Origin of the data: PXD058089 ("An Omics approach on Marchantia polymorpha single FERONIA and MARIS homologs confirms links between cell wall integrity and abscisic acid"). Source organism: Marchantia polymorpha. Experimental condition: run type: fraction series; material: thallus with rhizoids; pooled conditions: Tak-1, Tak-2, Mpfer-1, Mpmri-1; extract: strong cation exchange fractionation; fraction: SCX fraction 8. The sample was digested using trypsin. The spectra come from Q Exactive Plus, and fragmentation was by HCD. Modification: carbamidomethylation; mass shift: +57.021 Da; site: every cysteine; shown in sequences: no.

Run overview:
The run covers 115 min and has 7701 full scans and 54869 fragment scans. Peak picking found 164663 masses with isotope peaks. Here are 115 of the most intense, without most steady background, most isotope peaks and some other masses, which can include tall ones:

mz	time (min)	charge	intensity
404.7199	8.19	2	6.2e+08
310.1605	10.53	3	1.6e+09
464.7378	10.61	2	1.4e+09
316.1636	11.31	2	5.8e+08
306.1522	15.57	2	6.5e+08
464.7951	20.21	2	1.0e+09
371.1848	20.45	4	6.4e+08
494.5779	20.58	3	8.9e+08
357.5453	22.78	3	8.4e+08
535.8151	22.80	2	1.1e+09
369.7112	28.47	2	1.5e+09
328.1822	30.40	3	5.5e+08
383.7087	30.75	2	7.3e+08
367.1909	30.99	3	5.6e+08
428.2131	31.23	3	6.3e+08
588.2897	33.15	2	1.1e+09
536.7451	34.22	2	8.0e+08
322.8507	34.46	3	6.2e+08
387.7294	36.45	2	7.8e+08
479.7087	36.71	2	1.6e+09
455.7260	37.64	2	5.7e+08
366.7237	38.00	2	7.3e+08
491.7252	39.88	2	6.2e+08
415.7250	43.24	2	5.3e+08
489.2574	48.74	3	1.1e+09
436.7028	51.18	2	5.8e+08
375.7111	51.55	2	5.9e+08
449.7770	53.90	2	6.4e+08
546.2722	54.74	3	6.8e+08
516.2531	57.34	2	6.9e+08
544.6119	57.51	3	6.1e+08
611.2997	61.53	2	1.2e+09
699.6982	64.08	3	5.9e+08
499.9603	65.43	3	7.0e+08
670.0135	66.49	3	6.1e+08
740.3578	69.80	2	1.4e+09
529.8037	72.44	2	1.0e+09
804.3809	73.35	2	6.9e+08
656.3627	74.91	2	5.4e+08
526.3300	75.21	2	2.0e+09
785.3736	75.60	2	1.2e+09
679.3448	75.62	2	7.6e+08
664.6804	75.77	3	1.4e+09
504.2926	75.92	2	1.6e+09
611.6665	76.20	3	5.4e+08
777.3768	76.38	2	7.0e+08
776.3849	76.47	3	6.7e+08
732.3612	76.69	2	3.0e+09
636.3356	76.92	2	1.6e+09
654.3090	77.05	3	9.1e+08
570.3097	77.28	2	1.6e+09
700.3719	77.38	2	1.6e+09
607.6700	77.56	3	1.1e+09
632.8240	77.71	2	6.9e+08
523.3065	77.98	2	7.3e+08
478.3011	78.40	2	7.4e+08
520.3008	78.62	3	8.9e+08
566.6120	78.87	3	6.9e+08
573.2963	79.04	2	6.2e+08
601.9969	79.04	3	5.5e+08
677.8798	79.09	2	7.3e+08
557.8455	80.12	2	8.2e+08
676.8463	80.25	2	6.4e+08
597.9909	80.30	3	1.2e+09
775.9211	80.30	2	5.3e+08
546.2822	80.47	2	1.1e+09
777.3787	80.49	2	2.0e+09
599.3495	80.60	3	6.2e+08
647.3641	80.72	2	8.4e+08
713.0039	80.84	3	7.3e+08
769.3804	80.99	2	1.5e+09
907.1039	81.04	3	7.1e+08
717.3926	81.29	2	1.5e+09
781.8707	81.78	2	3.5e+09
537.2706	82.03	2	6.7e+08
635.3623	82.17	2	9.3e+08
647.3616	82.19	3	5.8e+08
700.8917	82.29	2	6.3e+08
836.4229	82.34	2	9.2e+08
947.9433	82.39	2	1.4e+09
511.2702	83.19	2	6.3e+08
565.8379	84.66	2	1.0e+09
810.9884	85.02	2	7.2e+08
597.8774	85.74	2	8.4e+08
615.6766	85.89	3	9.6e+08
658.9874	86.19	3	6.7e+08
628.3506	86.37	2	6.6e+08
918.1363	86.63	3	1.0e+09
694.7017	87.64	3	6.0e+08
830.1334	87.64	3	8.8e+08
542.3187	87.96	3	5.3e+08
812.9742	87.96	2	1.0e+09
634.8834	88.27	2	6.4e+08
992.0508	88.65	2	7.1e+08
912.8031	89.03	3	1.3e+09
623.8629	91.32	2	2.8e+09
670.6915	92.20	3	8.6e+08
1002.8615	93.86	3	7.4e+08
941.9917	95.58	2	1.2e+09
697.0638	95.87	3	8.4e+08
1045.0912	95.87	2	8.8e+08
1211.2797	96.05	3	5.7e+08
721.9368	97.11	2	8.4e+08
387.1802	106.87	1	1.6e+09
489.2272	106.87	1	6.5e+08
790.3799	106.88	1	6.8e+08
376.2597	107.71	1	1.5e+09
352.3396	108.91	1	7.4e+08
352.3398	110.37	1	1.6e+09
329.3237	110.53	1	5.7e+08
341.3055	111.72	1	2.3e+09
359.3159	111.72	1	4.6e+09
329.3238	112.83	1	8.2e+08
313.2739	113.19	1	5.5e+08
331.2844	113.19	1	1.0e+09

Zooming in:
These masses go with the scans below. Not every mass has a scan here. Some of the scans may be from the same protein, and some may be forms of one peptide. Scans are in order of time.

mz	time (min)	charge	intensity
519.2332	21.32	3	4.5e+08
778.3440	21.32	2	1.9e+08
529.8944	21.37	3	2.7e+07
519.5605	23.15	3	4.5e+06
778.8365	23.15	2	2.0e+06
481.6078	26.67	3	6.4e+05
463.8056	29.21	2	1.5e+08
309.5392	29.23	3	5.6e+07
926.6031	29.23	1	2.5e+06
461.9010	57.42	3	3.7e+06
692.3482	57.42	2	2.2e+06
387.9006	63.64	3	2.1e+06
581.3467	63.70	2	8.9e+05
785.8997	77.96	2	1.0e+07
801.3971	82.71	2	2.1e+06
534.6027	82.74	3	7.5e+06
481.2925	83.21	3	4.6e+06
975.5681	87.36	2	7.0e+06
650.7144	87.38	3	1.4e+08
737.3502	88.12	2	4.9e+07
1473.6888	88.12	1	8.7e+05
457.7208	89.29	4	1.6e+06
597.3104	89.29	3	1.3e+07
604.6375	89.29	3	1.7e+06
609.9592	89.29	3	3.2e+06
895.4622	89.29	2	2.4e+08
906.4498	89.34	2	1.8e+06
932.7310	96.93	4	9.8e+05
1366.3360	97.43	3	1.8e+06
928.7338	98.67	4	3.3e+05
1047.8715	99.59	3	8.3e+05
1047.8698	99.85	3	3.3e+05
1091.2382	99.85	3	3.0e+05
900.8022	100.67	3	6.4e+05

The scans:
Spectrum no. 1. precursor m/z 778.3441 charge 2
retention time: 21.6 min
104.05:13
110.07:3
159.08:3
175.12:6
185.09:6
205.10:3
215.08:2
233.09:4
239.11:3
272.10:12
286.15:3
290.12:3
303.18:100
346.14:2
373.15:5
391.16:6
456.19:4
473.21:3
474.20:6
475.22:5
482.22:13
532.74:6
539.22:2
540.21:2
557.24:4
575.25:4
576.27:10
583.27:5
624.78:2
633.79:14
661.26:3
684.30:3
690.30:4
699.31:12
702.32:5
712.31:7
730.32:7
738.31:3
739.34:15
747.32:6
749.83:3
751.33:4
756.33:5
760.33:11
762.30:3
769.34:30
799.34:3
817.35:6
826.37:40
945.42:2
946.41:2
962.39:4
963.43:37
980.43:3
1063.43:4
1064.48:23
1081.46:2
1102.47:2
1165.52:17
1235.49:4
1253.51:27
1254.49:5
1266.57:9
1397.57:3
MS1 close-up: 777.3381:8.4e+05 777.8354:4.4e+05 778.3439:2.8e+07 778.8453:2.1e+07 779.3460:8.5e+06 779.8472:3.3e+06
Peak assignments:
175.12: y1
303.18: y2
475.22: y4
576.27: y5
739.34: y6
826.37: y7
963.43: y8
482.22: y8 2+
1064.48: y9
532.74: y9 2+
1165.52: y10
583.27: y10 2+
1266.57: y11
633.79: y11 2+
699.31: y12 2+
749.83: y13 2+
159.08: b2
290.12: b3
391.16: b4
730.32: b7
817.35: b8
1081.46: b10
1253.51: b12
286.15: y2-NH3
945.42: y8-H2O
946.41: y8-NH3
473.21: y8-H2O 2+
624.78: y11-H2O 2+
272.10: b3-H2O
373.15: b4-H2O
474.20: b5-H2O
575.25: b6-H2O
712.31: b7-H2O
799.34: b8-H2O
962.39: b9-H2O
1235.49: b12-H2O
702.32: a7
769.34: prec-H2O 2+
205.10: int. TM-CO
215.08: int. TM-H2O
233.09: int. TM
239.11: int. TH
104.05: imm. M
110.07: imm. H
Suggested sequence: GTMTTTHSYTGDQR - 99%
Protein: Glyceraldehyde-3-phosphate dehydrogenase (AXG93_4577s1050, A0A176W4W7)

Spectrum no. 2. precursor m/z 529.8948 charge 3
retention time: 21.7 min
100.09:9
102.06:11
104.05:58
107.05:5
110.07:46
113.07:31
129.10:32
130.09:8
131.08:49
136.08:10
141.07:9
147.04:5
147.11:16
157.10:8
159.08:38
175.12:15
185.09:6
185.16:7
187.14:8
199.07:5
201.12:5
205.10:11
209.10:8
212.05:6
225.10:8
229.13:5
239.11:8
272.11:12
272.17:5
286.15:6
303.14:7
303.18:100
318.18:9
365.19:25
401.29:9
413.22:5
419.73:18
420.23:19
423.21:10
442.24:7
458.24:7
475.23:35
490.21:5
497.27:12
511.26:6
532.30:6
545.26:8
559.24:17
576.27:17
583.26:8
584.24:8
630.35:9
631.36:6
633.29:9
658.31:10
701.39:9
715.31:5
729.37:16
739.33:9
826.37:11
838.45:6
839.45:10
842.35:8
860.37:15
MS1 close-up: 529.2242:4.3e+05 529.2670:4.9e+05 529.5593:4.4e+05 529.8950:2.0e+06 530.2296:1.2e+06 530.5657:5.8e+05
Compared with scan 1, this peptide measures about 31.99 Da heavier. Recurring here: scan 1's b2, y1, y2, y4, y5, y6 and y7. Shifted by that mass, divided by the ion's charge: scan 1's y12 2+ to 715.31.
Peak assignments:
175.12: y1
303.18: y2
475.23: y4
576.27: y5
739.33: y6
826.37: y7
715.31: y12 2+
159.08: b2
559.24: y5-NH3
141.07: b2-H2O
131.08: a2
104.05: imm. M
110.07: imm. H
136.08: imm. Y
Suggested sequence: GTM[Oxidation]TTTH[Oxidation]SYTGDQR - 70%
Protein: Glyceraldehyde-3-phosphate dehydrogenase (AXG93_4577s1050, A0A176W4W7), if the peptide is right

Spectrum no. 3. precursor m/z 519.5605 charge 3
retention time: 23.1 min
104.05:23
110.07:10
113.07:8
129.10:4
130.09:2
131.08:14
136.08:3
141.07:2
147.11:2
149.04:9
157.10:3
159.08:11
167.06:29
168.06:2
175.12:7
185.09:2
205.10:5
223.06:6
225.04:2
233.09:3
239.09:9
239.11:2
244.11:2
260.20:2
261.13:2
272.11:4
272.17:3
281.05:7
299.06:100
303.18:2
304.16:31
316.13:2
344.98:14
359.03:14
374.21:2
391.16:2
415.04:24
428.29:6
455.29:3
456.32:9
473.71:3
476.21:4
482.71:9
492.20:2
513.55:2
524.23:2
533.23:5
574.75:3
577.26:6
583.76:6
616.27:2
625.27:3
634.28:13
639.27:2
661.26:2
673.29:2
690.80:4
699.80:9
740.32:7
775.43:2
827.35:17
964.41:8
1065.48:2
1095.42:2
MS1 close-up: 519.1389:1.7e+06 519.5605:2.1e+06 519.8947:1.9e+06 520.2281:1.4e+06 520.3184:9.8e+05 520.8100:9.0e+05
Relative to scan 1, the neutral mass is about 0.99 Da heavier. Recurring here: scan 1's b2, b4 and y1. Moved by the same mass: that scan's y2 to 304.16, y4 to 476.21, y5 to 577.26, y6 to 740.32, y7 to 827.35.
Peak assignments:
175.12: y1
304.16: y2
476.21: y4
577.26: y5
740.32: y6
827.35: y7
964.41: y8
482.71: y8 2+
533.23: y9 2+
583.76: y10 2+
634.28: y11 2+
699.80: y12 2+
159.08: b2
391.16: b4
473.71: y8-H2O 2+
524.23: y9-H2O 2+
574.75: y10-H2O 2+
625.27: y11-H2O 2+
690.80: y12-H2O 2+
141.07: b2-H2O
272.11: b3-H2O
131.08: a2
513.55: prec-H2O 3+
205.10: int. TM-CO
233.09: int. TM
239.11: int. TH
104.05: imm. M
110.07: imm. H
136.08: imm. Y
Suggested sequence: GTMTTTHSYTGDQ[Deamidated]R - 98%
Protein: Glyceraldehyde-3-phosphate dehydrogenase (AXG93_4577s1050, A0A176W4W7)

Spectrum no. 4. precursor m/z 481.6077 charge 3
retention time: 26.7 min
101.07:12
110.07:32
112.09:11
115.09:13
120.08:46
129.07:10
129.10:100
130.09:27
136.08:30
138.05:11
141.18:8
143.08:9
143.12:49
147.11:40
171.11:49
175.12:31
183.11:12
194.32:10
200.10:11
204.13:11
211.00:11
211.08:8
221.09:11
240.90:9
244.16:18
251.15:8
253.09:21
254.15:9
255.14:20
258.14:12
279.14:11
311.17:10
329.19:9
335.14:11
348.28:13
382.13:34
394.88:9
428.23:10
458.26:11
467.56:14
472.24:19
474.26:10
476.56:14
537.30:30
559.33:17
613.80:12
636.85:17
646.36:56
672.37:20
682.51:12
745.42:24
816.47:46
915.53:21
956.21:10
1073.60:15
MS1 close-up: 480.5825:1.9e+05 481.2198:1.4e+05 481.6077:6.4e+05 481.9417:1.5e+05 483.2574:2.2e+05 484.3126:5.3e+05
Peak assignments:
175.12: y1
559.33: y5
646.36: y6
745.42: y7
816.47: y8
915.53: y9
458.26: y9 2+
1073.60: y11
537.30: y11 2+
636.85: y13 2+
672.37: y14 2+
171.11: b2
143.12: a2
258.14: int. SAV
101.07: imm. Q
112.09: imm. R-NH3
Suggested sequence: VAAQSAVAVSGAQKR - 99%
Protein: Glyceraldehyde-3-phosphate dehydrogenase (AXG93_4577s1050, A0A176W4W7)

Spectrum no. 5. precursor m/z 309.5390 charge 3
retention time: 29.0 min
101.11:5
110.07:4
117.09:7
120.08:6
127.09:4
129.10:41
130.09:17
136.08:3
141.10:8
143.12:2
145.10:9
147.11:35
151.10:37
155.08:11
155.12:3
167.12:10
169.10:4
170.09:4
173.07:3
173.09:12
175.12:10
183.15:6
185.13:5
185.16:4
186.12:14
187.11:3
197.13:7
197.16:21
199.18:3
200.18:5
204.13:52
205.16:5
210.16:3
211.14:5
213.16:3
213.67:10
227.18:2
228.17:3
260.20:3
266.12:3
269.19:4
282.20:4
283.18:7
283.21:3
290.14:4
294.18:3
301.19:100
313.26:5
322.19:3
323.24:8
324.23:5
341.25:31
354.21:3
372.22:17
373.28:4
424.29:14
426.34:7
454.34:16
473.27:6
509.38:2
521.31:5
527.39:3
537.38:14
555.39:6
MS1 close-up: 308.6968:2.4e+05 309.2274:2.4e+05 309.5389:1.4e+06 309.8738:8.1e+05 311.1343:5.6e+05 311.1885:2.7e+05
Peak assignments:
147.11: y1
204.13: y2
301.19: y3
151.10: y3 2+
372.22: y4
473.27: y5
228.17: b2
341.25: b3
454.34: b4
555.39: b5
129.10: y1-H2O
130.09: y1-NH3
186.12: y2-H2O
187.11: y2-NH3
283.18: y3-H2O
354.21: y4-H2O
210.16: b2-H2O
211.14: b2-NH3
323.24: b3-H2O
324.23: b3-NH3
537.38: b5-H2O
269.19: b5-H2O 2+
101.11: a1
200.18: a2
313.26: a3
426.34: a4
527.39: a5
127.09: int. PG-CO
141.10: int. AP-CO
145.10: int. TA-CO
155.08: int. PG
169.10: int. AP
173.09: int. TA
185.16: int. VL-CO
199.18: int. LI-CO
213.16: int. VL
227.18: int. LI
Suggested sequence: KVLITAPGK - 99%
Protein: Glyceraldehyde-3-phosphate dehydrogenase (AXG93_4577s1050, A0A176W4W7)

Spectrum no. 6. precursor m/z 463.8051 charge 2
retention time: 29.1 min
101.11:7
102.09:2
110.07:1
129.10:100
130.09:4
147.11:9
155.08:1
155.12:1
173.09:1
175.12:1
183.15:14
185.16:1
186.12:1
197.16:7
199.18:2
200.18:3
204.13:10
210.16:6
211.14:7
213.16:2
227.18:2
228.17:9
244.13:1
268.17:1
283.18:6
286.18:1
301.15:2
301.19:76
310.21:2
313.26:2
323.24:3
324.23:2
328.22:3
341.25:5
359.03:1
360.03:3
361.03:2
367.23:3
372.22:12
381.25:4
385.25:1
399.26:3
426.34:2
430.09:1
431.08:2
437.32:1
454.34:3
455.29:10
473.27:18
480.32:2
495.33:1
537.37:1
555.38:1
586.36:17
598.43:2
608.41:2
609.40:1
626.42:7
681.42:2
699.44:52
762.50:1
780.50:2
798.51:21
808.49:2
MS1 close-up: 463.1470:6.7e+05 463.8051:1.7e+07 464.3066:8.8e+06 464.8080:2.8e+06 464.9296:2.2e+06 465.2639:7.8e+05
The same neutral mass as scan 5, at another charge and at about the same time. The peaks in common include scan 5's b3, b4, b5, y1, y2, y3, y4 and y5.
Peak assignments:
147.11: y1
204.13: y2
301.19: y3
372.22: y4
473.27: y5
586.36: y6
699.44: y7
798.51: y8
228.17: b2
341.25: b3
454.34: b4
555.38: b5
626.42: b6
780.50: b8
129.10: y1-H2O
130.09: y1-NH3
186.12: y2-H2O
283.18: y3-H2O
681.42: y7-H2O
210.16: b2-H2O
211.14: b2-NH3
323.24: b3-H2O
324.23: b3-NH3
437.32: b4-NH3
537.37: b5-H2O
608.41: b6-H2O
101.11: a1
200.18: a2
313.26: a3
426.34: a4
598.43: a6
455.29: prec-NH3 2+
155.08: int. PG
173.09: int. TA
185.16: int. VL-CO
199.18: int. LI-CO
213.16: int. VL
227.18: int. LI
268.17: int. ITA-H2O
286.18: int. ITA
310.21: int. LIT-H2O
328.22: int. LIT
399.26: int. LITA
Suggested sequence: KVLITAPGK - 99%
Protein: Glyceraldehyde-3-phosphate dehydrogenase (AXG93_4577s1050, A0A176W4W7)

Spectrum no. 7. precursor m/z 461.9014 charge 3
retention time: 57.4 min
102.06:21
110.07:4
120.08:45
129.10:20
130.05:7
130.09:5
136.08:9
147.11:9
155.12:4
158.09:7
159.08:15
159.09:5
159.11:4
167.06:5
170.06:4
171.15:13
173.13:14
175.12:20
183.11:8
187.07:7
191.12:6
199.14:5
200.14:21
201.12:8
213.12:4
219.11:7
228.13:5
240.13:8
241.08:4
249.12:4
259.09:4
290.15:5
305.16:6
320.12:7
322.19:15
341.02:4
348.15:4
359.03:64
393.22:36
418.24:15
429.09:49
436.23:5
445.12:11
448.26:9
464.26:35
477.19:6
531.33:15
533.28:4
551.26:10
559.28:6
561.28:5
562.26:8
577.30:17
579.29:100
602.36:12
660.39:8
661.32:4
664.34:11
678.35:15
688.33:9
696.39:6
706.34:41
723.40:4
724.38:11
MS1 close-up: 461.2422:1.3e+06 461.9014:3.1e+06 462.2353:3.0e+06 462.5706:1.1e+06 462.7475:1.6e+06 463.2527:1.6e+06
Peak assignments:
175.12: y1
322.19: y2
393.22: y3
464.26: y4
579.29: y5
290.15: y5 2+
678.35: y6
448.26: b4
577.30: b5
706.34: b6
158.09: y1-NH3
305.16: y2-NH3
562.26: y5-NH3
213.12: b2-NH3
559.28: b5-H2O
688.33: b6-H2O
159.08: int. N[Deamidated]A-CO
187.07: int. N[Deamidated]A
191.12: int. FA-CO
219.11: int. FA
241.08: int. EE-H2O
249.12: int. TF
259.09: int. EE
348.15: int. FAE
477.19: int. FAEE
102.06: imm. E
120.08: imm. F
Suggested sequence: KTFAEEVN[Deamidated]AAFR - 99%
Protein: Glyceraldehyde-3-phosphate dehydrogenase (AXG93_4577s1050, A0A176W4W7)

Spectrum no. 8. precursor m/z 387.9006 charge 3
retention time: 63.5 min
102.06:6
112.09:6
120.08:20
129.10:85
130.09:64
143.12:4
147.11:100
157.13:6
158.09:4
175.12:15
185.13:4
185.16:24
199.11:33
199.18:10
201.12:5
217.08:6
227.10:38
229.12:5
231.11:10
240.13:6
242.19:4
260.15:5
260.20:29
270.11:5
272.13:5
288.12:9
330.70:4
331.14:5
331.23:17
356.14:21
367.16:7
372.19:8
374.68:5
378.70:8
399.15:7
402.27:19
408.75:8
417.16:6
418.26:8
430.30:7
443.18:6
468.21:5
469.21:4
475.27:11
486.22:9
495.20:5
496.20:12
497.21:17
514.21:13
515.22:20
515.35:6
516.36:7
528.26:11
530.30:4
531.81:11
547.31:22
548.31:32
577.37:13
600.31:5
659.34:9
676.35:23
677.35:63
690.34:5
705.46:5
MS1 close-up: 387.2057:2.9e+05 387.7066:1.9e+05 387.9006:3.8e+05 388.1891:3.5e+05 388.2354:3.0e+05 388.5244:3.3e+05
Peak assignments:
147.11: y1
260.20: y2
430.30: y4
577.37: y5
705.46: y6
475.27: y8 2+
531.81: y9 2+
129.10: y1-H2O
130.09: y1-NH3
242.19: y2-H2O
408.75: y7-H2O 2+
185.16: a2
102.06: imm. E
120.08: imm. F
Suggested sequence: VLDEKFGIIK - 99%
Protein: Glyceraldehyde-3-phosphate dehydrogenase (AXG93_4577s1050, A0A176W4W7)

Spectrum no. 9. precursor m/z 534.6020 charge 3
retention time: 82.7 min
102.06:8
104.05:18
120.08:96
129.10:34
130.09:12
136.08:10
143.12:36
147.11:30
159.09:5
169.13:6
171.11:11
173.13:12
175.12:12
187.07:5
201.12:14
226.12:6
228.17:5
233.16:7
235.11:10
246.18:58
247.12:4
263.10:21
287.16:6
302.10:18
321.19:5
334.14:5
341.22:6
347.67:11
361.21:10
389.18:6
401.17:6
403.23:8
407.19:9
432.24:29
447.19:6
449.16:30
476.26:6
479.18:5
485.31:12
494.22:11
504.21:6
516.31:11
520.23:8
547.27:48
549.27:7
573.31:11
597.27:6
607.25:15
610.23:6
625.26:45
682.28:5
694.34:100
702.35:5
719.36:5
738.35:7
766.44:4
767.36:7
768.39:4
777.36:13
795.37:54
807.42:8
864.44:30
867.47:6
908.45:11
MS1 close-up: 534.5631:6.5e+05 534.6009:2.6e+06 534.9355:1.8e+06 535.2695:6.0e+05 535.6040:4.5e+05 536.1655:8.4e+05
Peak assignments:
147.11: y1
246.18: y2
361.21: y3
432.24: y4
547.27: y5
694.34: y6
347.67: y6 2+
807.42: y7
864.44: y8
407.19: b3
494.22: b4
625.26: b5
738.35: b6
795.37: b7
908.45: b8
129.10: y1-H2O
130.09: y1-NH3
228.17: y2-H2O
389.18: b3-H2O
607.25: b5-H2O
777.36: b7-H2O
597.27: a5
143.12: int. LG-CO
171.11: int. LG
187.07: int. DA
235.11: int. FD-CO
263.10: int. FD
302.10: int. DAD
334.14: int. FDA
401.17: int. DADV
447.19: int. DSML
449.16: int. FDAD
104.05: imm. M
120.08: imm. F
136.08: imm. Y
Suggested sequence: KYDSMLGIFDADVK - 99%
Protein: Glyceraldehyde-3-phosphate dehydrogenase (AXG93_4577s1050, A0A176W4W7)

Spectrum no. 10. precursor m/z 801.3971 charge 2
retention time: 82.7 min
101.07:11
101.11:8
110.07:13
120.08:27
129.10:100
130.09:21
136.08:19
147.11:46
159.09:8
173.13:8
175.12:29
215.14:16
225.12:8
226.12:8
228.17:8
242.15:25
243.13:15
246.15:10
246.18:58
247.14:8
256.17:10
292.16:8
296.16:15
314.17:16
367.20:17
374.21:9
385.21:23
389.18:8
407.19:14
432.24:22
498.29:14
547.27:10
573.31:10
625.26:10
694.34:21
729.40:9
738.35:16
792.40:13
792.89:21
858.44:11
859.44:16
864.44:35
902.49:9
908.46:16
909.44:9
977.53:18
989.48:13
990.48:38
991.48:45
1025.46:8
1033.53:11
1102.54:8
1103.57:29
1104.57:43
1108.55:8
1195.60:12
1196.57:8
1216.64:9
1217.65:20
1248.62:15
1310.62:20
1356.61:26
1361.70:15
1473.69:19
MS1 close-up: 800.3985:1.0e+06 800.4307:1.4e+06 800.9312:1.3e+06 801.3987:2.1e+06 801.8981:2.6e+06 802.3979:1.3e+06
The same neutral mass as scan 9, in a different charge state and at about the same time. The peaks in common include that scan's b6, b8, y1, y2, y4, y5, y6 and y8.
Peak assignments:
147.11: y1
246.18: y2
432.24: y4
547.27: y5
694.34: y6
864.44: y8
977.53: y9
1195.60: y11
1310.62: y12
1473.69: y13
292.16: b2
407.19: b3
625.26: b5
738.35: b6
908.46: b8
1356.61: b12
129.10: y1-H2O
130.09: y1-NH3
228.17: y2-H2O
389.18: b3-H2O
101.11: a1
120.08: imm. F
136.08: imm. Y
Suggested sequence: KYDSMLGIFDADVK - 99%
Protein: Glyceraldehyde-3-phosphate dehydrogenase (AXG93_4577s1050, A0A176W4W7)

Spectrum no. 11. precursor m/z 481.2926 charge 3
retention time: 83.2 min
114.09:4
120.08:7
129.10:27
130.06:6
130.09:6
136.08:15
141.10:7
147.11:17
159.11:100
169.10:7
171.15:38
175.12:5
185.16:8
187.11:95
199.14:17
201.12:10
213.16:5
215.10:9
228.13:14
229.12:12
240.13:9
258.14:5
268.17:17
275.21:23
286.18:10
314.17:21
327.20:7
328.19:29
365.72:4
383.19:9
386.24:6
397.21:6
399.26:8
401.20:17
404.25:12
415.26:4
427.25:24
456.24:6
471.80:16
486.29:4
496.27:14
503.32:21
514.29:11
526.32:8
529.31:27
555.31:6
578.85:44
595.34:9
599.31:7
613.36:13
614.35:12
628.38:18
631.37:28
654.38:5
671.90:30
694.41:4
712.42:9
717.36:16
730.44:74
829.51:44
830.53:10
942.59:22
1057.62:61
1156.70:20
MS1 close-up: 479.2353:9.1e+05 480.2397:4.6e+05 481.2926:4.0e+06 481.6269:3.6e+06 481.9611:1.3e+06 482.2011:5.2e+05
Peak assignments:
147.11: y1
275.21: y2
404.25: y3
503.32: y4
631.37: y5
730.44: y6
365.72: y6 2+
829.51: y7
415.26: y7 2+
942.59: y8
471.80: y8 2+
1057.62: y9
529.31: y9 2+
1156.70: y10
578.85: y10 2+
628.38: y11 2+
671.90: y12 2+
187.11: b2
286.18: b3
613.36: b6
712.42: b7
129.10: y1-H2O
130.09: y1-NH3
386.24: y3-H2O
486.29: y4-NH3
614.35: y5-NH3
169.10: b2-H2O
268.17: b3-H2O
595.34: b6-H2O
694.41: b7-H2O
159.11: a2
171.15: int. VV-CO
185.16: int. LV-CO
199.14: int. VV
201.12: int. DL-CO
213.16: int. LV
215.10: int. VD
228.13: int. VQ
229.12: int. DL
240.13: int. EK-H2O
258.14: int. EK
314.17: int. VVD
327.20: int. VVQ
328.19: int. VDL
401.20: int. SVVD
427.25: int. VVDL
456.24: int. VQVE
Suggested sequence: VSVVDLVVQVEKK - 99%
Protein: Glyceraldehyde-3-phosphate dehydrogenase (AXG93_4577s1050, A0A176W4W7)

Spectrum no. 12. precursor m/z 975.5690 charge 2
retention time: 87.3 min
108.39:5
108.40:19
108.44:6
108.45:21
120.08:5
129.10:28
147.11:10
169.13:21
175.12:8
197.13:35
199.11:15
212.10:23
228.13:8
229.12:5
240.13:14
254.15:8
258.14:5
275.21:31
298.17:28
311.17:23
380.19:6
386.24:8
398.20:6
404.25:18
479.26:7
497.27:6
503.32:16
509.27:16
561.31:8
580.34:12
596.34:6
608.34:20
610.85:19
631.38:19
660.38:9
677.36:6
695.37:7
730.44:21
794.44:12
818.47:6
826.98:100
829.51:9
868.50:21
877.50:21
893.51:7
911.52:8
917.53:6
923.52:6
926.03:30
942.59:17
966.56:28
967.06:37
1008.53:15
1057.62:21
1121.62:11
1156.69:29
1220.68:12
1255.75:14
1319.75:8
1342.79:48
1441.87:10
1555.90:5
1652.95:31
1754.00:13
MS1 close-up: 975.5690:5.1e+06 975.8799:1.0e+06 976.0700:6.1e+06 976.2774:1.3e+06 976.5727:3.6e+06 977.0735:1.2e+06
Against scan 11, this peptide measures about 508.27 Da heavier. The peaks in common include scan 11's y3, y4, y5, y6, y7, y8, y9 and y10. Shifted by that mass, divided by the ion's charge: scan 11's b2 to 695.37 (b7 here), b3 to 794.44 (b8 here), b6 to 1121.62 (b11 here), b7 to 1220.68 (b12 here), y12 2+ to 926.03 (y17 2+ here).
Peak assignments:
147.11: y1
275.21: y2
404.25: y3
503.32: y4
631.38: y5
730.44: y6
829.51: y7
942.59: y8
1057.62: y9
1156.69: y10
1255.75: y11
1342.79: y12
1555.90: y14
1652.95: y15
826.98: y15 2+
1754.00: y16
877.50: y16 2+
926.03: y17 2+
197.13: b2
298.17: b3
509.27: b5
608.34: b6
695.37: b7
794.44: b8
893.51: b9
1008.53: b10
1121.62: b11
1220.68: b12
1319.75: b13
129.10: y1-H2O
386.24: y3-H2O
818.47: y15-NH3 2+
868.50: y16-H2O 2+
677.36: b7-H2O
169.13: a2
580.34: a6
966.56: prec-H2O 2+
967.06: prec-NH3 2+
199.11: int. PT
212.10: int. PN
228.13: int. VQ
229.12: int. DL
240.13: int. EK-H2O
258.14: int. EK
311.17: int. PNV
398.20: int. PNVS
497.27: int. PNVSV
596.34: int. PNVSVV
Suggested sequence: VPTPNVSVVDLVVQVEKK - 99%
Protein: Glyceraldehyde-3-phosphate dehydrogenase (AXG93_4577s1050, A0A176W4W7)

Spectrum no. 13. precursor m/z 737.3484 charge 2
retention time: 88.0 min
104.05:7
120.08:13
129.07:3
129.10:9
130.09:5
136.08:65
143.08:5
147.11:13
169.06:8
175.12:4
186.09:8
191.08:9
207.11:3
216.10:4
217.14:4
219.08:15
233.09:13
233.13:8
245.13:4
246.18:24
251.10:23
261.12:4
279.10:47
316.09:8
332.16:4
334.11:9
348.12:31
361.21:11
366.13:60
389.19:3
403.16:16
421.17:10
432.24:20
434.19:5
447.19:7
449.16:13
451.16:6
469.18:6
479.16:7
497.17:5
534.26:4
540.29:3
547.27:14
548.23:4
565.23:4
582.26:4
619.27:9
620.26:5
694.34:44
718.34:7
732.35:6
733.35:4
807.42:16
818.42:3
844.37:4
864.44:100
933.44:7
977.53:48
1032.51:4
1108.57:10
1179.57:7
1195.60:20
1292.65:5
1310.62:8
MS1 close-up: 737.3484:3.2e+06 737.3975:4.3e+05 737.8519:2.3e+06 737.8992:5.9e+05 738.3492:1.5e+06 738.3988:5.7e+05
Against scan 10, the neutral mass is about 128.10 Da lighter. The peaks in common include scan 10's y2, y4, y5, y6, y8, y9, y11 and y12. Moved by the same mass: that scan's b3 to 279.10 (b2 here), b5 to 497.17 (b4 here).
Peak assignments:
147.11: y1
246.18: y2
361.21: y3
432.24: y4
547.27: y5
694.34: y6
807.42: y7
864.44: y8
977.53: y9
1108.57: y10
1195.60: y11
1310.62: y12
279.10: b2
366.13: b3
497.17: b4
129.10: y1-H2O
130.09: y1-NH3
348.12: b3-H2O
479.16: b4-H2O
251.10: a2
469.18: a4
191.08: int. SM-CO
217.14: int. ML-CO
219.08: int. SM
245.13: int. ML
316.09: int. DSM-H2O
332.16: int. SML
334.11: int. DSM
389.19: int. SMLG
447.19: int. DSML
449.16: int. FDAD
104.05: imm. M
120.08: imm. F
136.08: imm. Y
Suggested sequence: YDSMLGIFDADVK - 99%
Protein: Glyceraldehyde-3-phosphate dehydrogenase (AXG93_4577s1050, A0A176W4W7)

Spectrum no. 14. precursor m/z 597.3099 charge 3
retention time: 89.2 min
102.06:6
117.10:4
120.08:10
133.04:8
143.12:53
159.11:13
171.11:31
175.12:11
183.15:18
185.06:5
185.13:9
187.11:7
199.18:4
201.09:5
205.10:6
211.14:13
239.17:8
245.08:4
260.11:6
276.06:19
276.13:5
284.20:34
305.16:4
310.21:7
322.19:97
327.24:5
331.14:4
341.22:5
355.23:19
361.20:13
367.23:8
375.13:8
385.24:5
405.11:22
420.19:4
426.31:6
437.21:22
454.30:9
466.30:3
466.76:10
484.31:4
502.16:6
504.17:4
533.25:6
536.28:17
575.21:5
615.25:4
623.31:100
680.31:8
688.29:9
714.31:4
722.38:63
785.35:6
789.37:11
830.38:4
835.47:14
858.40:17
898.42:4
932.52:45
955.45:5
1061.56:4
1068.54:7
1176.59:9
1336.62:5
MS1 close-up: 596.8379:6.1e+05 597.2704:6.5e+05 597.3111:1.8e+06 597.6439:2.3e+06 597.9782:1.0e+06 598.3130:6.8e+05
Peak assignments:
175.12: y1
322.19: y2
437.21: y3
536.28: y4
623.31: y5
722.38: y6
835.47: y7
932.52: y8
466.76: y8 2+
1061.56: y9
1176.59: y10
1336.62: y11
171.11: b2
284.20: b3
355.23: b4
454.30: b5
858.40: b8
955.45: b9
1068.54: b10
305.16: y2-NH3
420.19: y3-NH3
143.12: a2
327.24: a4
426.31: a5
159.11: int. VS-CO
183.15: int. PL-CO
185.13: int. LA
187.11: int. VS
211.14: int. PL
245.08: int. DE
260.11: int. VC
276.06: int. CD
310.21: int. PLV
331.14: int. AVC
375.13: int. VCD
405.11: int. CDE
502.16: int. CDEP
504.17: int. VCDE
102.06: imm. E
120.08: imm. F
133.04: imm. C(cam)
Suggested sequence: GILAVCDEPLVSVDFR - 99%
Protein: Glyceraldehyde-3-phosphate dehydrogenase (AXG93_4577s1050, A0A176W4W7)

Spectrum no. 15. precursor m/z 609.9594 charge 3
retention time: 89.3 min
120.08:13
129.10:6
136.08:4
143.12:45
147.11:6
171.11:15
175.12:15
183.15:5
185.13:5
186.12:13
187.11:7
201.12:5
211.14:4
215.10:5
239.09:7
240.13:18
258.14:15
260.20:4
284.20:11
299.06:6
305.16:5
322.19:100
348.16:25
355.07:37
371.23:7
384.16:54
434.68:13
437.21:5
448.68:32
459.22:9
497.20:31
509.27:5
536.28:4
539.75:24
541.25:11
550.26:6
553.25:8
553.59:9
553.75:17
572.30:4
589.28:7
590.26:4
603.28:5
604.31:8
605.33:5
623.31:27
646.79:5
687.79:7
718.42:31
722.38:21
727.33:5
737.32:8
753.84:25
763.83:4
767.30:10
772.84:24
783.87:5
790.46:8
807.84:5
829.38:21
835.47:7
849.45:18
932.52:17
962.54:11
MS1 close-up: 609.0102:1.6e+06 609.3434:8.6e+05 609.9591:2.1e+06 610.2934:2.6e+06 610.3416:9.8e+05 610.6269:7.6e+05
Relative to scan 14, the neutral mass is about 37.95 Da heavier. Recurring here: scan 14's y1, y2, y3, y4, y5, y6, y7 and y8.
Peak assignments:
175.12: y1
322.19: y2
437.21: y3
536.28: y4
623.31: y5
722.38: y6
835.47: y7
932.52: y8
687.79: y11 2+
737.32: y12 2+
772.84: y13 2+
829.38: y14 2+
553.25: y14 3+
171.11: b2
284.20: b3
767.30: b7
305.16: y2-NH3
763.83: y13-H2O 2+
143.12: a2
120.08: imm. F
553.59: y14 3+ isotope
Suggested sequence: GILAVCDEPLVSVDFR with a calcium ion in place of two protons (+37.947 Da); the site is not settled - 90%
Protein: Glyceraldehyde-3-phosphate dehydrogenase (AXG93_4577s1050, A0A176W4W7)

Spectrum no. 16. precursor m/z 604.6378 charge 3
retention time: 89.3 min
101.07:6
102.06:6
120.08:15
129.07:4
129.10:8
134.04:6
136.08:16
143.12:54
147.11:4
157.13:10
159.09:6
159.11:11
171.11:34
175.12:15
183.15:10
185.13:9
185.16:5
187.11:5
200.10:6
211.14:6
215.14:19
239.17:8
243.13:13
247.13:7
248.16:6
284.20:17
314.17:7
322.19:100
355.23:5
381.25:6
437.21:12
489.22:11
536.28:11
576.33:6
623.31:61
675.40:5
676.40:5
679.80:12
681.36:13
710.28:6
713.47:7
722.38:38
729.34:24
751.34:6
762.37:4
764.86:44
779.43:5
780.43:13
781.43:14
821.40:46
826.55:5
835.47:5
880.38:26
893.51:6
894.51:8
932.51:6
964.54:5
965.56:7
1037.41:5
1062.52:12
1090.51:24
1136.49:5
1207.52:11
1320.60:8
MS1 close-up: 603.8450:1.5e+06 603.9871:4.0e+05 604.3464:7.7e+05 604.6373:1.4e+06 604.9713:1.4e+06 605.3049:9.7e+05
Against scan 14, this peptide measures about 21.98 Da heavier. The peaks in common include scan 14's y1, y2, y3, y4, y5, y6, y7 and y8. Shifted by that mass: that scan's b8 to 880.38, b10 to 1090.51.
Peak assignments:
175.12: y1
322.19: y2
437.21: y3
536.28: y4
623.31: y5
722.38: y6
835.47: y7
932.51: y8
679.80: y11 2+
729.34: y12 2+
764.86: y13 2+
821.40: y14 2+
171.11: b2
284.20: b3
355.23: b4
751.34: b7
880.38: b8
1090.51: b10
143.12: a2
1062.52: a10
157.13: int. LA-CO
159.11: int. VS-CO
183.15: int. PL-CO
185.13: int. LA
187.11: int. VS
211.14: int. PL
102.06: imm. E
120.08: imm. F
Suggested sequence: GILAVCDEPLVSVDFR and a sodium ion in place of a proton (+21.982 Da), position not fixed by the fragments - 90%
Protein: Glyceraldehyde-3-phosphate dehydrogenase (AXG93_4577s1050, A0A176W4W7)

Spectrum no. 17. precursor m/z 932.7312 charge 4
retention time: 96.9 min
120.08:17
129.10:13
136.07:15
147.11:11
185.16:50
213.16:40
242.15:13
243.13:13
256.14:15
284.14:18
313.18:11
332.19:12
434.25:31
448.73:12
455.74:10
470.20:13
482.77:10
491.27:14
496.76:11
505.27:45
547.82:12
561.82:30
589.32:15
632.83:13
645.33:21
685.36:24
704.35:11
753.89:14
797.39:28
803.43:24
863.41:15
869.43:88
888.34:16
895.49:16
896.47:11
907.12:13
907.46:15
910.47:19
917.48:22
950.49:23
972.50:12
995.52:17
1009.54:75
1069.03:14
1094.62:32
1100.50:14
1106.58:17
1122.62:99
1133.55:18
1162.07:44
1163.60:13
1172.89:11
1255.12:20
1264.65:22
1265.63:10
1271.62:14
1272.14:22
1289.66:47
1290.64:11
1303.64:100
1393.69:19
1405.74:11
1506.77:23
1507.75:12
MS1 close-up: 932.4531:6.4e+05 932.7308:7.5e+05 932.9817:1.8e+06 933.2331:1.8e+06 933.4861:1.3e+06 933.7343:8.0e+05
Peak assignments:
147.11: y1
332.19: y4
589.32: y6
704.35: y7
803.43: y8
950.49: y9
1106.58: y11
1264.65: y13
632.83: y13 2+
1393.69: y14
1506.77: y15
753.89: y15 2+
917.48: y18 2+
995.52: y20 2+
1069.03: y21 2+
1133.55: y22 2+
1162.07: y23 2+
1255.12: y24 2+
1303.64: y25 2+
869.43: y25 3+
907.12: y26 3+
213.16: b2
685.36: b6
895.49: b8
1009.54: b9
505.27: b9 2+
1122.62: b10
561.82: b10 2+
1405.74: b12
129.10: y1-H2O
496.76: b9-NH3 2+
185.16: a2
1094.62: a10
243.13: int. IE
256.14: int. PW-CO
284.14: int. PW
470.20: int. PWGE
120.08: imm. F
Suggested sequence: IVSDRNPLNLPWGEM[Oxidation]GVDLVIEGTGVFVDKEGAGK - 99%
Protein: Glyceraldehyde-3-phosphate dehydrogenase (AXG93_4577s1050, A0A176W4W7)

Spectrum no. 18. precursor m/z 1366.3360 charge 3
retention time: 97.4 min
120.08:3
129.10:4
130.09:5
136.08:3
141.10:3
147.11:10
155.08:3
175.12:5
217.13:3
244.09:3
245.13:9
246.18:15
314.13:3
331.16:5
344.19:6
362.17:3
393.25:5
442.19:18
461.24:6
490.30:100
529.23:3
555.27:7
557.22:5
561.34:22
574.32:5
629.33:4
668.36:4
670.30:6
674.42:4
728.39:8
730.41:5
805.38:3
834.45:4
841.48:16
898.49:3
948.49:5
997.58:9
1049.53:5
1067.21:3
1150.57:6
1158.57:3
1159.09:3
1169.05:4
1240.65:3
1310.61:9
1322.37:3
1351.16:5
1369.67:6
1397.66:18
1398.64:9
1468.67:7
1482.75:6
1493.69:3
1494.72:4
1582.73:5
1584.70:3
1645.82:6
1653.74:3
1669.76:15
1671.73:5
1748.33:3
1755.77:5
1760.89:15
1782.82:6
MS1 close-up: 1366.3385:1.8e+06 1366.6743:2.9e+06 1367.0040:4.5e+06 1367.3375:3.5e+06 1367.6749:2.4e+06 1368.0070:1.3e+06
Peak assignments:
147.11: y1
246.18: y2
393.25: y3
490.30: y4
561.34: y5
674.42: y6
834.45: y7
948.49: y8
1049.53: y9
1150.57: y10
1310.61: y11
1397.66: y12
1468.67: y13
1582.73: y14
1669.76: y15
1782.82: y16
1169.05: y21 2+
1493.69: y26 2+
155.08: b2
629.33: b6
728.39: b7
841.48: b8
898.49: b9
997.58: b10
1240.65: b12
1369.67: b13
1482.75: b14
1645.82: b15
1760.89: b16
129.10: y1-H2O
130.09: y1-NH3
217.13: int. PF-CO
244.09: int. NE
245.13: int. PF
314.13: int. PSE
344.19: int. PFV
362.17: int. PTY
442.19: int. PSEQ
461.24: int. PTYV
555.27: int. PSEQI
574.32: int. PTYVI
668.36: int. PSEQII
120.08: imm. F
136.08: imm. Y
Suggested sequence: GPIPTYVIGVNEELYDPSEQIISNASCTTNCLAPFVK - 99%
Protein: Glyceraldehyde-3-phosphate dehydrogenase (AXG93_4577s1050, A0A176W4W7)

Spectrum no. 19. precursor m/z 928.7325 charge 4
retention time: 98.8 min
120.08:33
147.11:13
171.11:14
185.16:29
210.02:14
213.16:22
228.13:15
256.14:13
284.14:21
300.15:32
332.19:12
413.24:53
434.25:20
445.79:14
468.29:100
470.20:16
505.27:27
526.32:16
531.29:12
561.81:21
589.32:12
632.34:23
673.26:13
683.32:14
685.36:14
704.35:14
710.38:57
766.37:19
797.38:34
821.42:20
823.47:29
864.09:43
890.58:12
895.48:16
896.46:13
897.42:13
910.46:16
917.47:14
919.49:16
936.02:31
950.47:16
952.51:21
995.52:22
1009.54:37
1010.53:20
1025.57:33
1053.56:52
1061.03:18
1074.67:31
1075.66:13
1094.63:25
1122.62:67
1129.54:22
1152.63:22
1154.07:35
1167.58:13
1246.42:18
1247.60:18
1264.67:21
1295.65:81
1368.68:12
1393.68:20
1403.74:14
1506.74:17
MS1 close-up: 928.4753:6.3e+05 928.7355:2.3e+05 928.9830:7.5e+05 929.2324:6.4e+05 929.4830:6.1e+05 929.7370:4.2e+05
Against scan 17, the neutral mass is about 15.99 Da lighter. The peaks in common include scan 17's y6, y7, y9, y13, y14, y15, y18 2+ and y20 2+. Moved by the same mass, divided by the ion's charge: that scan's y21 2+ to 1061.03, y23 2+ to 1154.07, y25 2+ to 1295.65, y25 3+ to 864.09.
Peak assignments:
147.11: y1
332.19: y4
589.32: y6
704.35: y7
950.47: y9
1264.67: y13
1393.68: y14
1506.74: y15
917.47: y18 2+
995.52: y20 2+
1061.03: y21 2+
1154.07: y23 2+
1295.65: y25 2+
864.09: y25 3+
213.16: b2
685.36: b6
895.48: b8
1009.54: b9
505.27: b9 2+
1122.62: b10
561.81: b10 2+
1247.60: y13-NH3
185.16: a2
300.15: int. IEG
470.20: int. PWGE
120.08: imm. F
Suggested sequence: IVSDRNPLNLPWGEMGVDLVIEGTGVFVDKEGAGK - 90%
Protein: Glyceraldehyde-3-phosphate dehydrogenase (AXG93_4577s1050, A0A176W4W7)

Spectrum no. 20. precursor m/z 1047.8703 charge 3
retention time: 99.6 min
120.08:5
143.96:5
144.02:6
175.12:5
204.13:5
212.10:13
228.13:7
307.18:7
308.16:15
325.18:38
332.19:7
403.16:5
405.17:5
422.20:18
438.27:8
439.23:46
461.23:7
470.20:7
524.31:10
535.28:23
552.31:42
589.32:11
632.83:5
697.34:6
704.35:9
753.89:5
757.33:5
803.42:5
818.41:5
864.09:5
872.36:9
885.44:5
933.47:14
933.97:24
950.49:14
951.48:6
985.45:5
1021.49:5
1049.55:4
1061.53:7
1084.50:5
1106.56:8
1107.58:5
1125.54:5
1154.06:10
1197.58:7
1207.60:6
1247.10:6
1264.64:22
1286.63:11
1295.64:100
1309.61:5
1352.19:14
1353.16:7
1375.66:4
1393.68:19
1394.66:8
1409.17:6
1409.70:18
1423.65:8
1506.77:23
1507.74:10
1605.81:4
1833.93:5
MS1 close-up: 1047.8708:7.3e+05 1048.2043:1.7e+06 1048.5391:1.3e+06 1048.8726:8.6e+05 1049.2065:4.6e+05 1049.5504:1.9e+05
Against scan 19, this peptide measures about 570.31 Da lighter. The peaks in common include scan 19's y6, y7, y9, y13, y14, y15, y23 2+ and y25 2+. Moved by the same mass: that scan's b9 to 439.23 (b4 here), b10 to 552.31 (b5 here).
Peak assignments:
204.13: y2
332.19: y4
461.23: y5
589.32: y6
704.35: y7
803.42: y8
950.49: y9
1049.55: y10
1106.56: y11
1207.60: y12
1264.64: y13
632.83: y13 2+
1393.68: y14
697.34: y14 2+
1506.77: y15
753.89: y15 2+
1605.81: y16
1833.93: y18
1125.54: y22 2+
1154.06: y23 2+
1247.10: y24 2+
1295.64: y25 2+
1352.19: y26 2+
1409.17: y27 2+
212.10: b2
325.18: b3
439.23: b4
552.31: b5
1021.49: b9
1423.65: b13
933.47: y9-NH3
1375.66: y14-H2O
1286.63: y25-H2O 2+
307.18: b3-H2O
308.16: b3-NH3
422.20: b4-NH3
535.28: b5-NH3
818.41: b7-NH3
524.31: a5
228.13: int. LN
403.16: int. MGVD
438.27: int. PLNL
470.20: int. PWGE
120.08: imm. F
Suggested sequence: NPLNLPWGEMGVDLVIEGTGVFVDKEGAGK - 99%
Protein: Glyceraldehyde-3-phosphate dehydrogenase (AXG93_4577s1050, A0A176W4W7)

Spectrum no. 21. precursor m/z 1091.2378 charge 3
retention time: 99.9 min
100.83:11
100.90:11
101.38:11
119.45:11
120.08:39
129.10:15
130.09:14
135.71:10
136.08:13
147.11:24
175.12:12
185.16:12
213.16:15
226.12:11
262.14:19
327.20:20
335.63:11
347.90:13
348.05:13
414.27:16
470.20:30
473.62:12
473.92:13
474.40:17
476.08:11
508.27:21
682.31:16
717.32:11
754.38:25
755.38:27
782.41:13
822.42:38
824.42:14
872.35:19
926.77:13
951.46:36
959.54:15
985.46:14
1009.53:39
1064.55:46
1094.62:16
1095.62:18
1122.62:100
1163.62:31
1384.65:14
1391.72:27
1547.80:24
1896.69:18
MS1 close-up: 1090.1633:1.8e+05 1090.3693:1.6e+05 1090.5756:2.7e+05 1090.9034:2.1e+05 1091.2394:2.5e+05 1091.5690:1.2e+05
Peak assignments:
147.11: y1
262.14: y2
508.27: y4
822.42: y8
951.46: y9
1064.55: y10
1163.62: y11
1391.72: y13
1547.80: y15
213.16: b2
782.41: b7
1009.53: b9
1122.62: b10
129.10: y1-H2O
130.09: y1-NH3
185.16: a2
1094.62: a10
470.20: int. PWGE
120.08: imm. F
1095.62: a10 isotope
Suggested sequence: IVSDRNPLNLPWGEMGVDLVIEGTGVFVDK via the M+2 peak - 90%
Protein: Glyceraldehyde-3-phosphate dehydrogenase (AXG93_4577s1050, A0A176W4W7)

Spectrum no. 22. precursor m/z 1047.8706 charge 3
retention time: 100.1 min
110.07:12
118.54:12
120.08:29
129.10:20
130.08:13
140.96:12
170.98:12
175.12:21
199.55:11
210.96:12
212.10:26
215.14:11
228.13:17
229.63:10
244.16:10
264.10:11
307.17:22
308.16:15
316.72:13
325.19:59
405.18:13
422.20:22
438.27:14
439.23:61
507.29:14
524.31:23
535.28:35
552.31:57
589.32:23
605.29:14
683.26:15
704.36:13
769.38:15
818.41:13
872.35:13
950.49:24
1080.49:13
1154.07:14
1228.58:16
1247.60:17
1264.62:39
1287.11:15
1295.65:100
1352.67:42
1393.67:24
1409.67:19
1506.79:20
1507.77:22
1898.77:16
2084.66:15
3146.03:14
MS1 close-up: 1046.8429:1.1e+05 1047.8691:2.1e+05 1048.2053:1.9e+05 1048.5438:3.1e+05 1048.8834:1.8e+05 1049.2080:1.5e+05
The same precursor as scan 20. The peaks in common include that scan's b5, y6, y7, y9, y14, y15, y23 2+ and y25 2+.
Peak assignments:
589.32: y6
704.36: y7
950.49: y9
1393.67: y14
1506.79: y15
1154.07: y23 2+
1295.65: y25 2+
212.10: b2
325.19: b3
439.23: b4
552.31: b5
129.10: y1-H2O
130.08: y1-NH3
1247.60: y13-NH3
1287.11: y25-NH3 2+
307.17: b3-H2O
308.16: b3-NH3
422.20: b4-NH3
535.28: b5-NH3
818.41: b7-NH3
524.31: a5
228.13: int. LN
438.27: int. PLNL
120.08: imm. F
Suggested sequence: NPLNLPWGEMGVDLVIEGTGVFVDKEGAGK - 90%
Protein: Glyceraldehyde-3-phosphate dehydrogenase (AXG93_4577s1050, A0A176W4W7)

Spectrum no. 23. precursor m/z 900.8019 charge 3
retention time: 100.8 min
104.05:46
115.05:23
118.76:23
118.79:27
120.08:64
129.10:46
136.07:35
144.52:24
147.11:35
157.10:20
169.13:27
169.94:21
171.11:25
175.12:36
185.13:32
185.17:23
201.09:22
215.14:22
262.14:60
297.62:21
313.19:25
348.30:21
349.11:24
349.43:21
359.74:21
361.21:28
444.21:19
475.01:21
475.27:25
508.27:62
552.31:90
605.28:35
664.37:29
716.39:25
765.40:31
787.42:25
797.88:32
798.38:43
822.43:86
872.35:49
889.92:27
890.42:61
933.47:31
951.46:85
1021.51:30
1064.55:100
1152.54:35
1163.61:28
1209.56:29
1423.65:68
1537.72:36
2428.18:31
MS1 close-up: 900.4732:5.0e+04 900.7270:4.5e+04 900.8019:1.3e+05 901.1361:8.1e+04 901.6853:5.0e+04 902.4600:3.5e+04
Peak assignments:
147.11: y1
262.14: y2
361.21: y3
508.27: y4
664.37: y6
765.40: y7
822.43: y8
951.46: y9
1064.55: y10
1163.61: y11
552.31: b5
1021.51: b9
1152.54: b10
1209.56: b11
1423.65: b13
129.10: y1-H2O
933.47: y9-H2O
157.10: int. GV
104.05: imm. M
120.08: imm. F
Suggested sequence: NPLNLPWGEMGVDLVIEGTGVFVDK via the M+1 peak - 99%
Protein: Glyceraldehyde-3-phosphate dehydrogenase (AXG93_4577s1050, A0A176W4W7)

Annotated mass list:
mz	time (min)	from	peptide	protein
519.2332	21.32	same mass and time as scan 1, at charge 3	GTMTTTHSYTGDQR	Glyceraldehyde-3-phosphate dehydrogenase (A0A176W4W7)
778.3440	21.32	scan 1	GTMTTTHSYTGDQR	Glyceraldehyde-3-phosphate dehydrogenase (A0A176W4W7)
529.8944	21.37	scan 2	GTM[Oxidation]TTTH[Oxidation]SYTGDQR (uncertain)	Glyceraldehyde-3-phosphate dehydrogenase (A0A176W4W7), if the peptide is right
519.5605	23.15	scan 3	GTMTTTHSYTGDQ[Deamidated]R	Glyceraldehyde-3-phosphate dehydrogenase (A0A176W4W7)
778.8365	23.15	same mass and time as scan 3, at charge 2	GTMTTTHSYTGDQ[Deamidated]R	Glyceraldehyde-3-phosphate dehydrogenase (A0A176W4W7)
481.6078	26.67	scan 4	VAAQSAVAVSGAQKR	Glyceraldehyde-3-phosphate dehydrogenase (A0A176W4W7)
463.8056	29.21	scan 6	KVLITAPGK	Glyceraldehyde-3-phosphate dehydrogenase (A0A176W4W7)
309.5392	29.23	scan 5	KVLITAPGK	Glyceraldehyde-3-phosphate dehydrogenase (A0A176W4W7)
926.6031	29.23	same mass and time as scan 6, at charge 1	KVLITAPGK	Glyceraldehyde-3-phosphate dehydrogenase (A0A176W4W7)
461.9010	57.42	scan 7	KTFAEEVN[Deamidated]AAFR	Glyceraldehyde-3-phosphate dehydrogenase (A0A176W4W7)
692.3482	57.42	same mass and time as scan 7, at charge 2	KTFAEEVN[Deamidated]AAFR	Glyceraldehyde-3-phosphate dehydrogenase (A0A176W4W7)
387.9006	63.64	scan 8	VLDEKFGIIK	Glyceraldehyde-3-phosphate dehydrogenase (A0A176W4W7)
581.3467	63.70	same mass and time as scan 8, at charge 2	VLDEKFGIIK	Glyceraldehyde-3-phosphate dehydrogenase (A0A176W4W7)
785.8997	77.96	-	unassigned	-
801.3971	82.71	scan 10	KYDSMLGIFDADVK	Glyceraldehyde-3-phosphate dehydrogenase (A0A176W4W7)
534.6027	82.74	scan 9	KYDSMLGIFDADVK	Glyceraldehyde-3-phosphate dehydrogenase (A0A176W4W7)
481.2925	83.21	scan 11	VSVVDLVVQVEKK	Glyceraldehyde-3-phosphate dehydrogenase (A0A176W4W7)
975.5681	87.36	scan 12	VPTPNVSVVDLVVQVEKK	Glyceraldehyde-3-phosphate dehydrogenase (A0A176W4W7)
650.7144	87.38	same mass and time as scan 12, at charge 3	VPTPNVSVVDLVVQVEKK	Glyceraldehyde-3-phosphate dehydrogenase (A0A176W4W7)
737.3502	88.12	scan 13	YDSMLGIFDADVK	Glyceraldehyde-3-phosphate dehydrogenase (A0A176W4W7)
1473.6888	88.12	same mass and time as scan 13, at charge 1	YDSMLGIFDADVK	Glyceraldehyde-3-phosphate dehydrogenase (A0A176W4W7)
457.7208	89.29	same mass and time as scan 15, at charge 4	GILAVCDEPLVSVDFR + a calcium ion in place of two protons (+37.947 Da) (site open)	Glyceraldehyde-3-phosphate dehydrogenase (A0A176W4W7)
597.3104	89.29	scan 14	GILAVCDEPLVSVDFR	Glyceraldehyde-3-phosphate dehydrogenase (A0A176W4W7)
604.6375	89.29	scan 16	GILAVCDEPLVSVDFR with a sodium ion in place of a proton (+21.982 Da) (unlocalised)	Glyceraldehyde-3-phosphate dehydrogenase (A0A176W4W7)
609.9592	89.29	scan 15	GILAVCDEPLVSVDFR, carrying a calcium ion in place of two protons (+37.947 Da) at an undetermined site	Glyceraldehyde-3-phosphate dehydrogenase (A0A176W4W7)
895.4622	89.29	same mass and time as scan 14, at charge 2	GILAVCDEPLVSVDFR	Glyceraldehyde-3-phosphate dehydrogenase (A0A176W4W7)
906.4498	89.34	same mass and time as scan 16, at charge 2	GILAVCDEPLVSVDFR and a sodium ion in place of a proton (+21.982 Da), position not fixed by the fragments	Glyceraldehyde-3-phosphate dehydrogenase (A0A176W4W7)
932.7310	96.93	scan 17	IVSDRNPLNLPWGEM[Oxidation]GVDLVIEGTGVFVDKEGAGK	Glyceraldehyde-3-phosphate dehydrogenase (A0A176W4W7)
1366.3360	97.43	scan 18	GPIPTYVIGVNEELYDPSEQIISNASCTTNCLAPFVK	Glyceraldehyde-3-phosphate dehydrogenase (A0A176W4W7)
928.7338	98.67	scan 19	IVSDRNPLNLPWGEMGVDLVIEGTGVFVDKEGAGK	Glyceraldehyde-3-phosphate dehydrogenase (A0A176W4W7)
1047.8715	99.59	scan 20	NPLNLPWGEMGVDLVIEGTGVFVDKEGAGK	Glyceraldehyde-3-phosphate dehydrogenase (A0A176W4W7)
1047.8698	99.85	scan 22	NPLNLPWGEMGVDLVIEGTGVFVDKEGAGK	Glyceraldehyde-3-phosphate dehydrogenase (A0A176W4W7)
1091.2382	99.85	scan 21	IVSDRNPLNLPWGEMGVDLVIEGTGVFVDK via the M+2 peak	Glyceraldehyde-3-phosphate dehydrogenase (A0A176W4W7)
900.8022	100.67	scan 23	NPLNLPWGEMGVDLVIEGTGVFVDK via the M+1 peak	Glyceraldehyde-3-phosphate dehydrogenase (A0A176W4W7)

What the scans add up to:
- Scans 1, 3, 4, 5, 6, 7, 8, 9, 10, 11, 12, 13, 14, 15, 16, 17, 18, 19, 20, 21, 22 and 23: 15 peptides of Glyceraldehyde-3-phosphate dehydrogenase (AXG93_4577s1050, A0A176W4W7). These scans cover residues 48-62, 114-127, 143-177, 185-254, 302-330 and 339-354 of its 405 residues. Scan 2 may belong here too.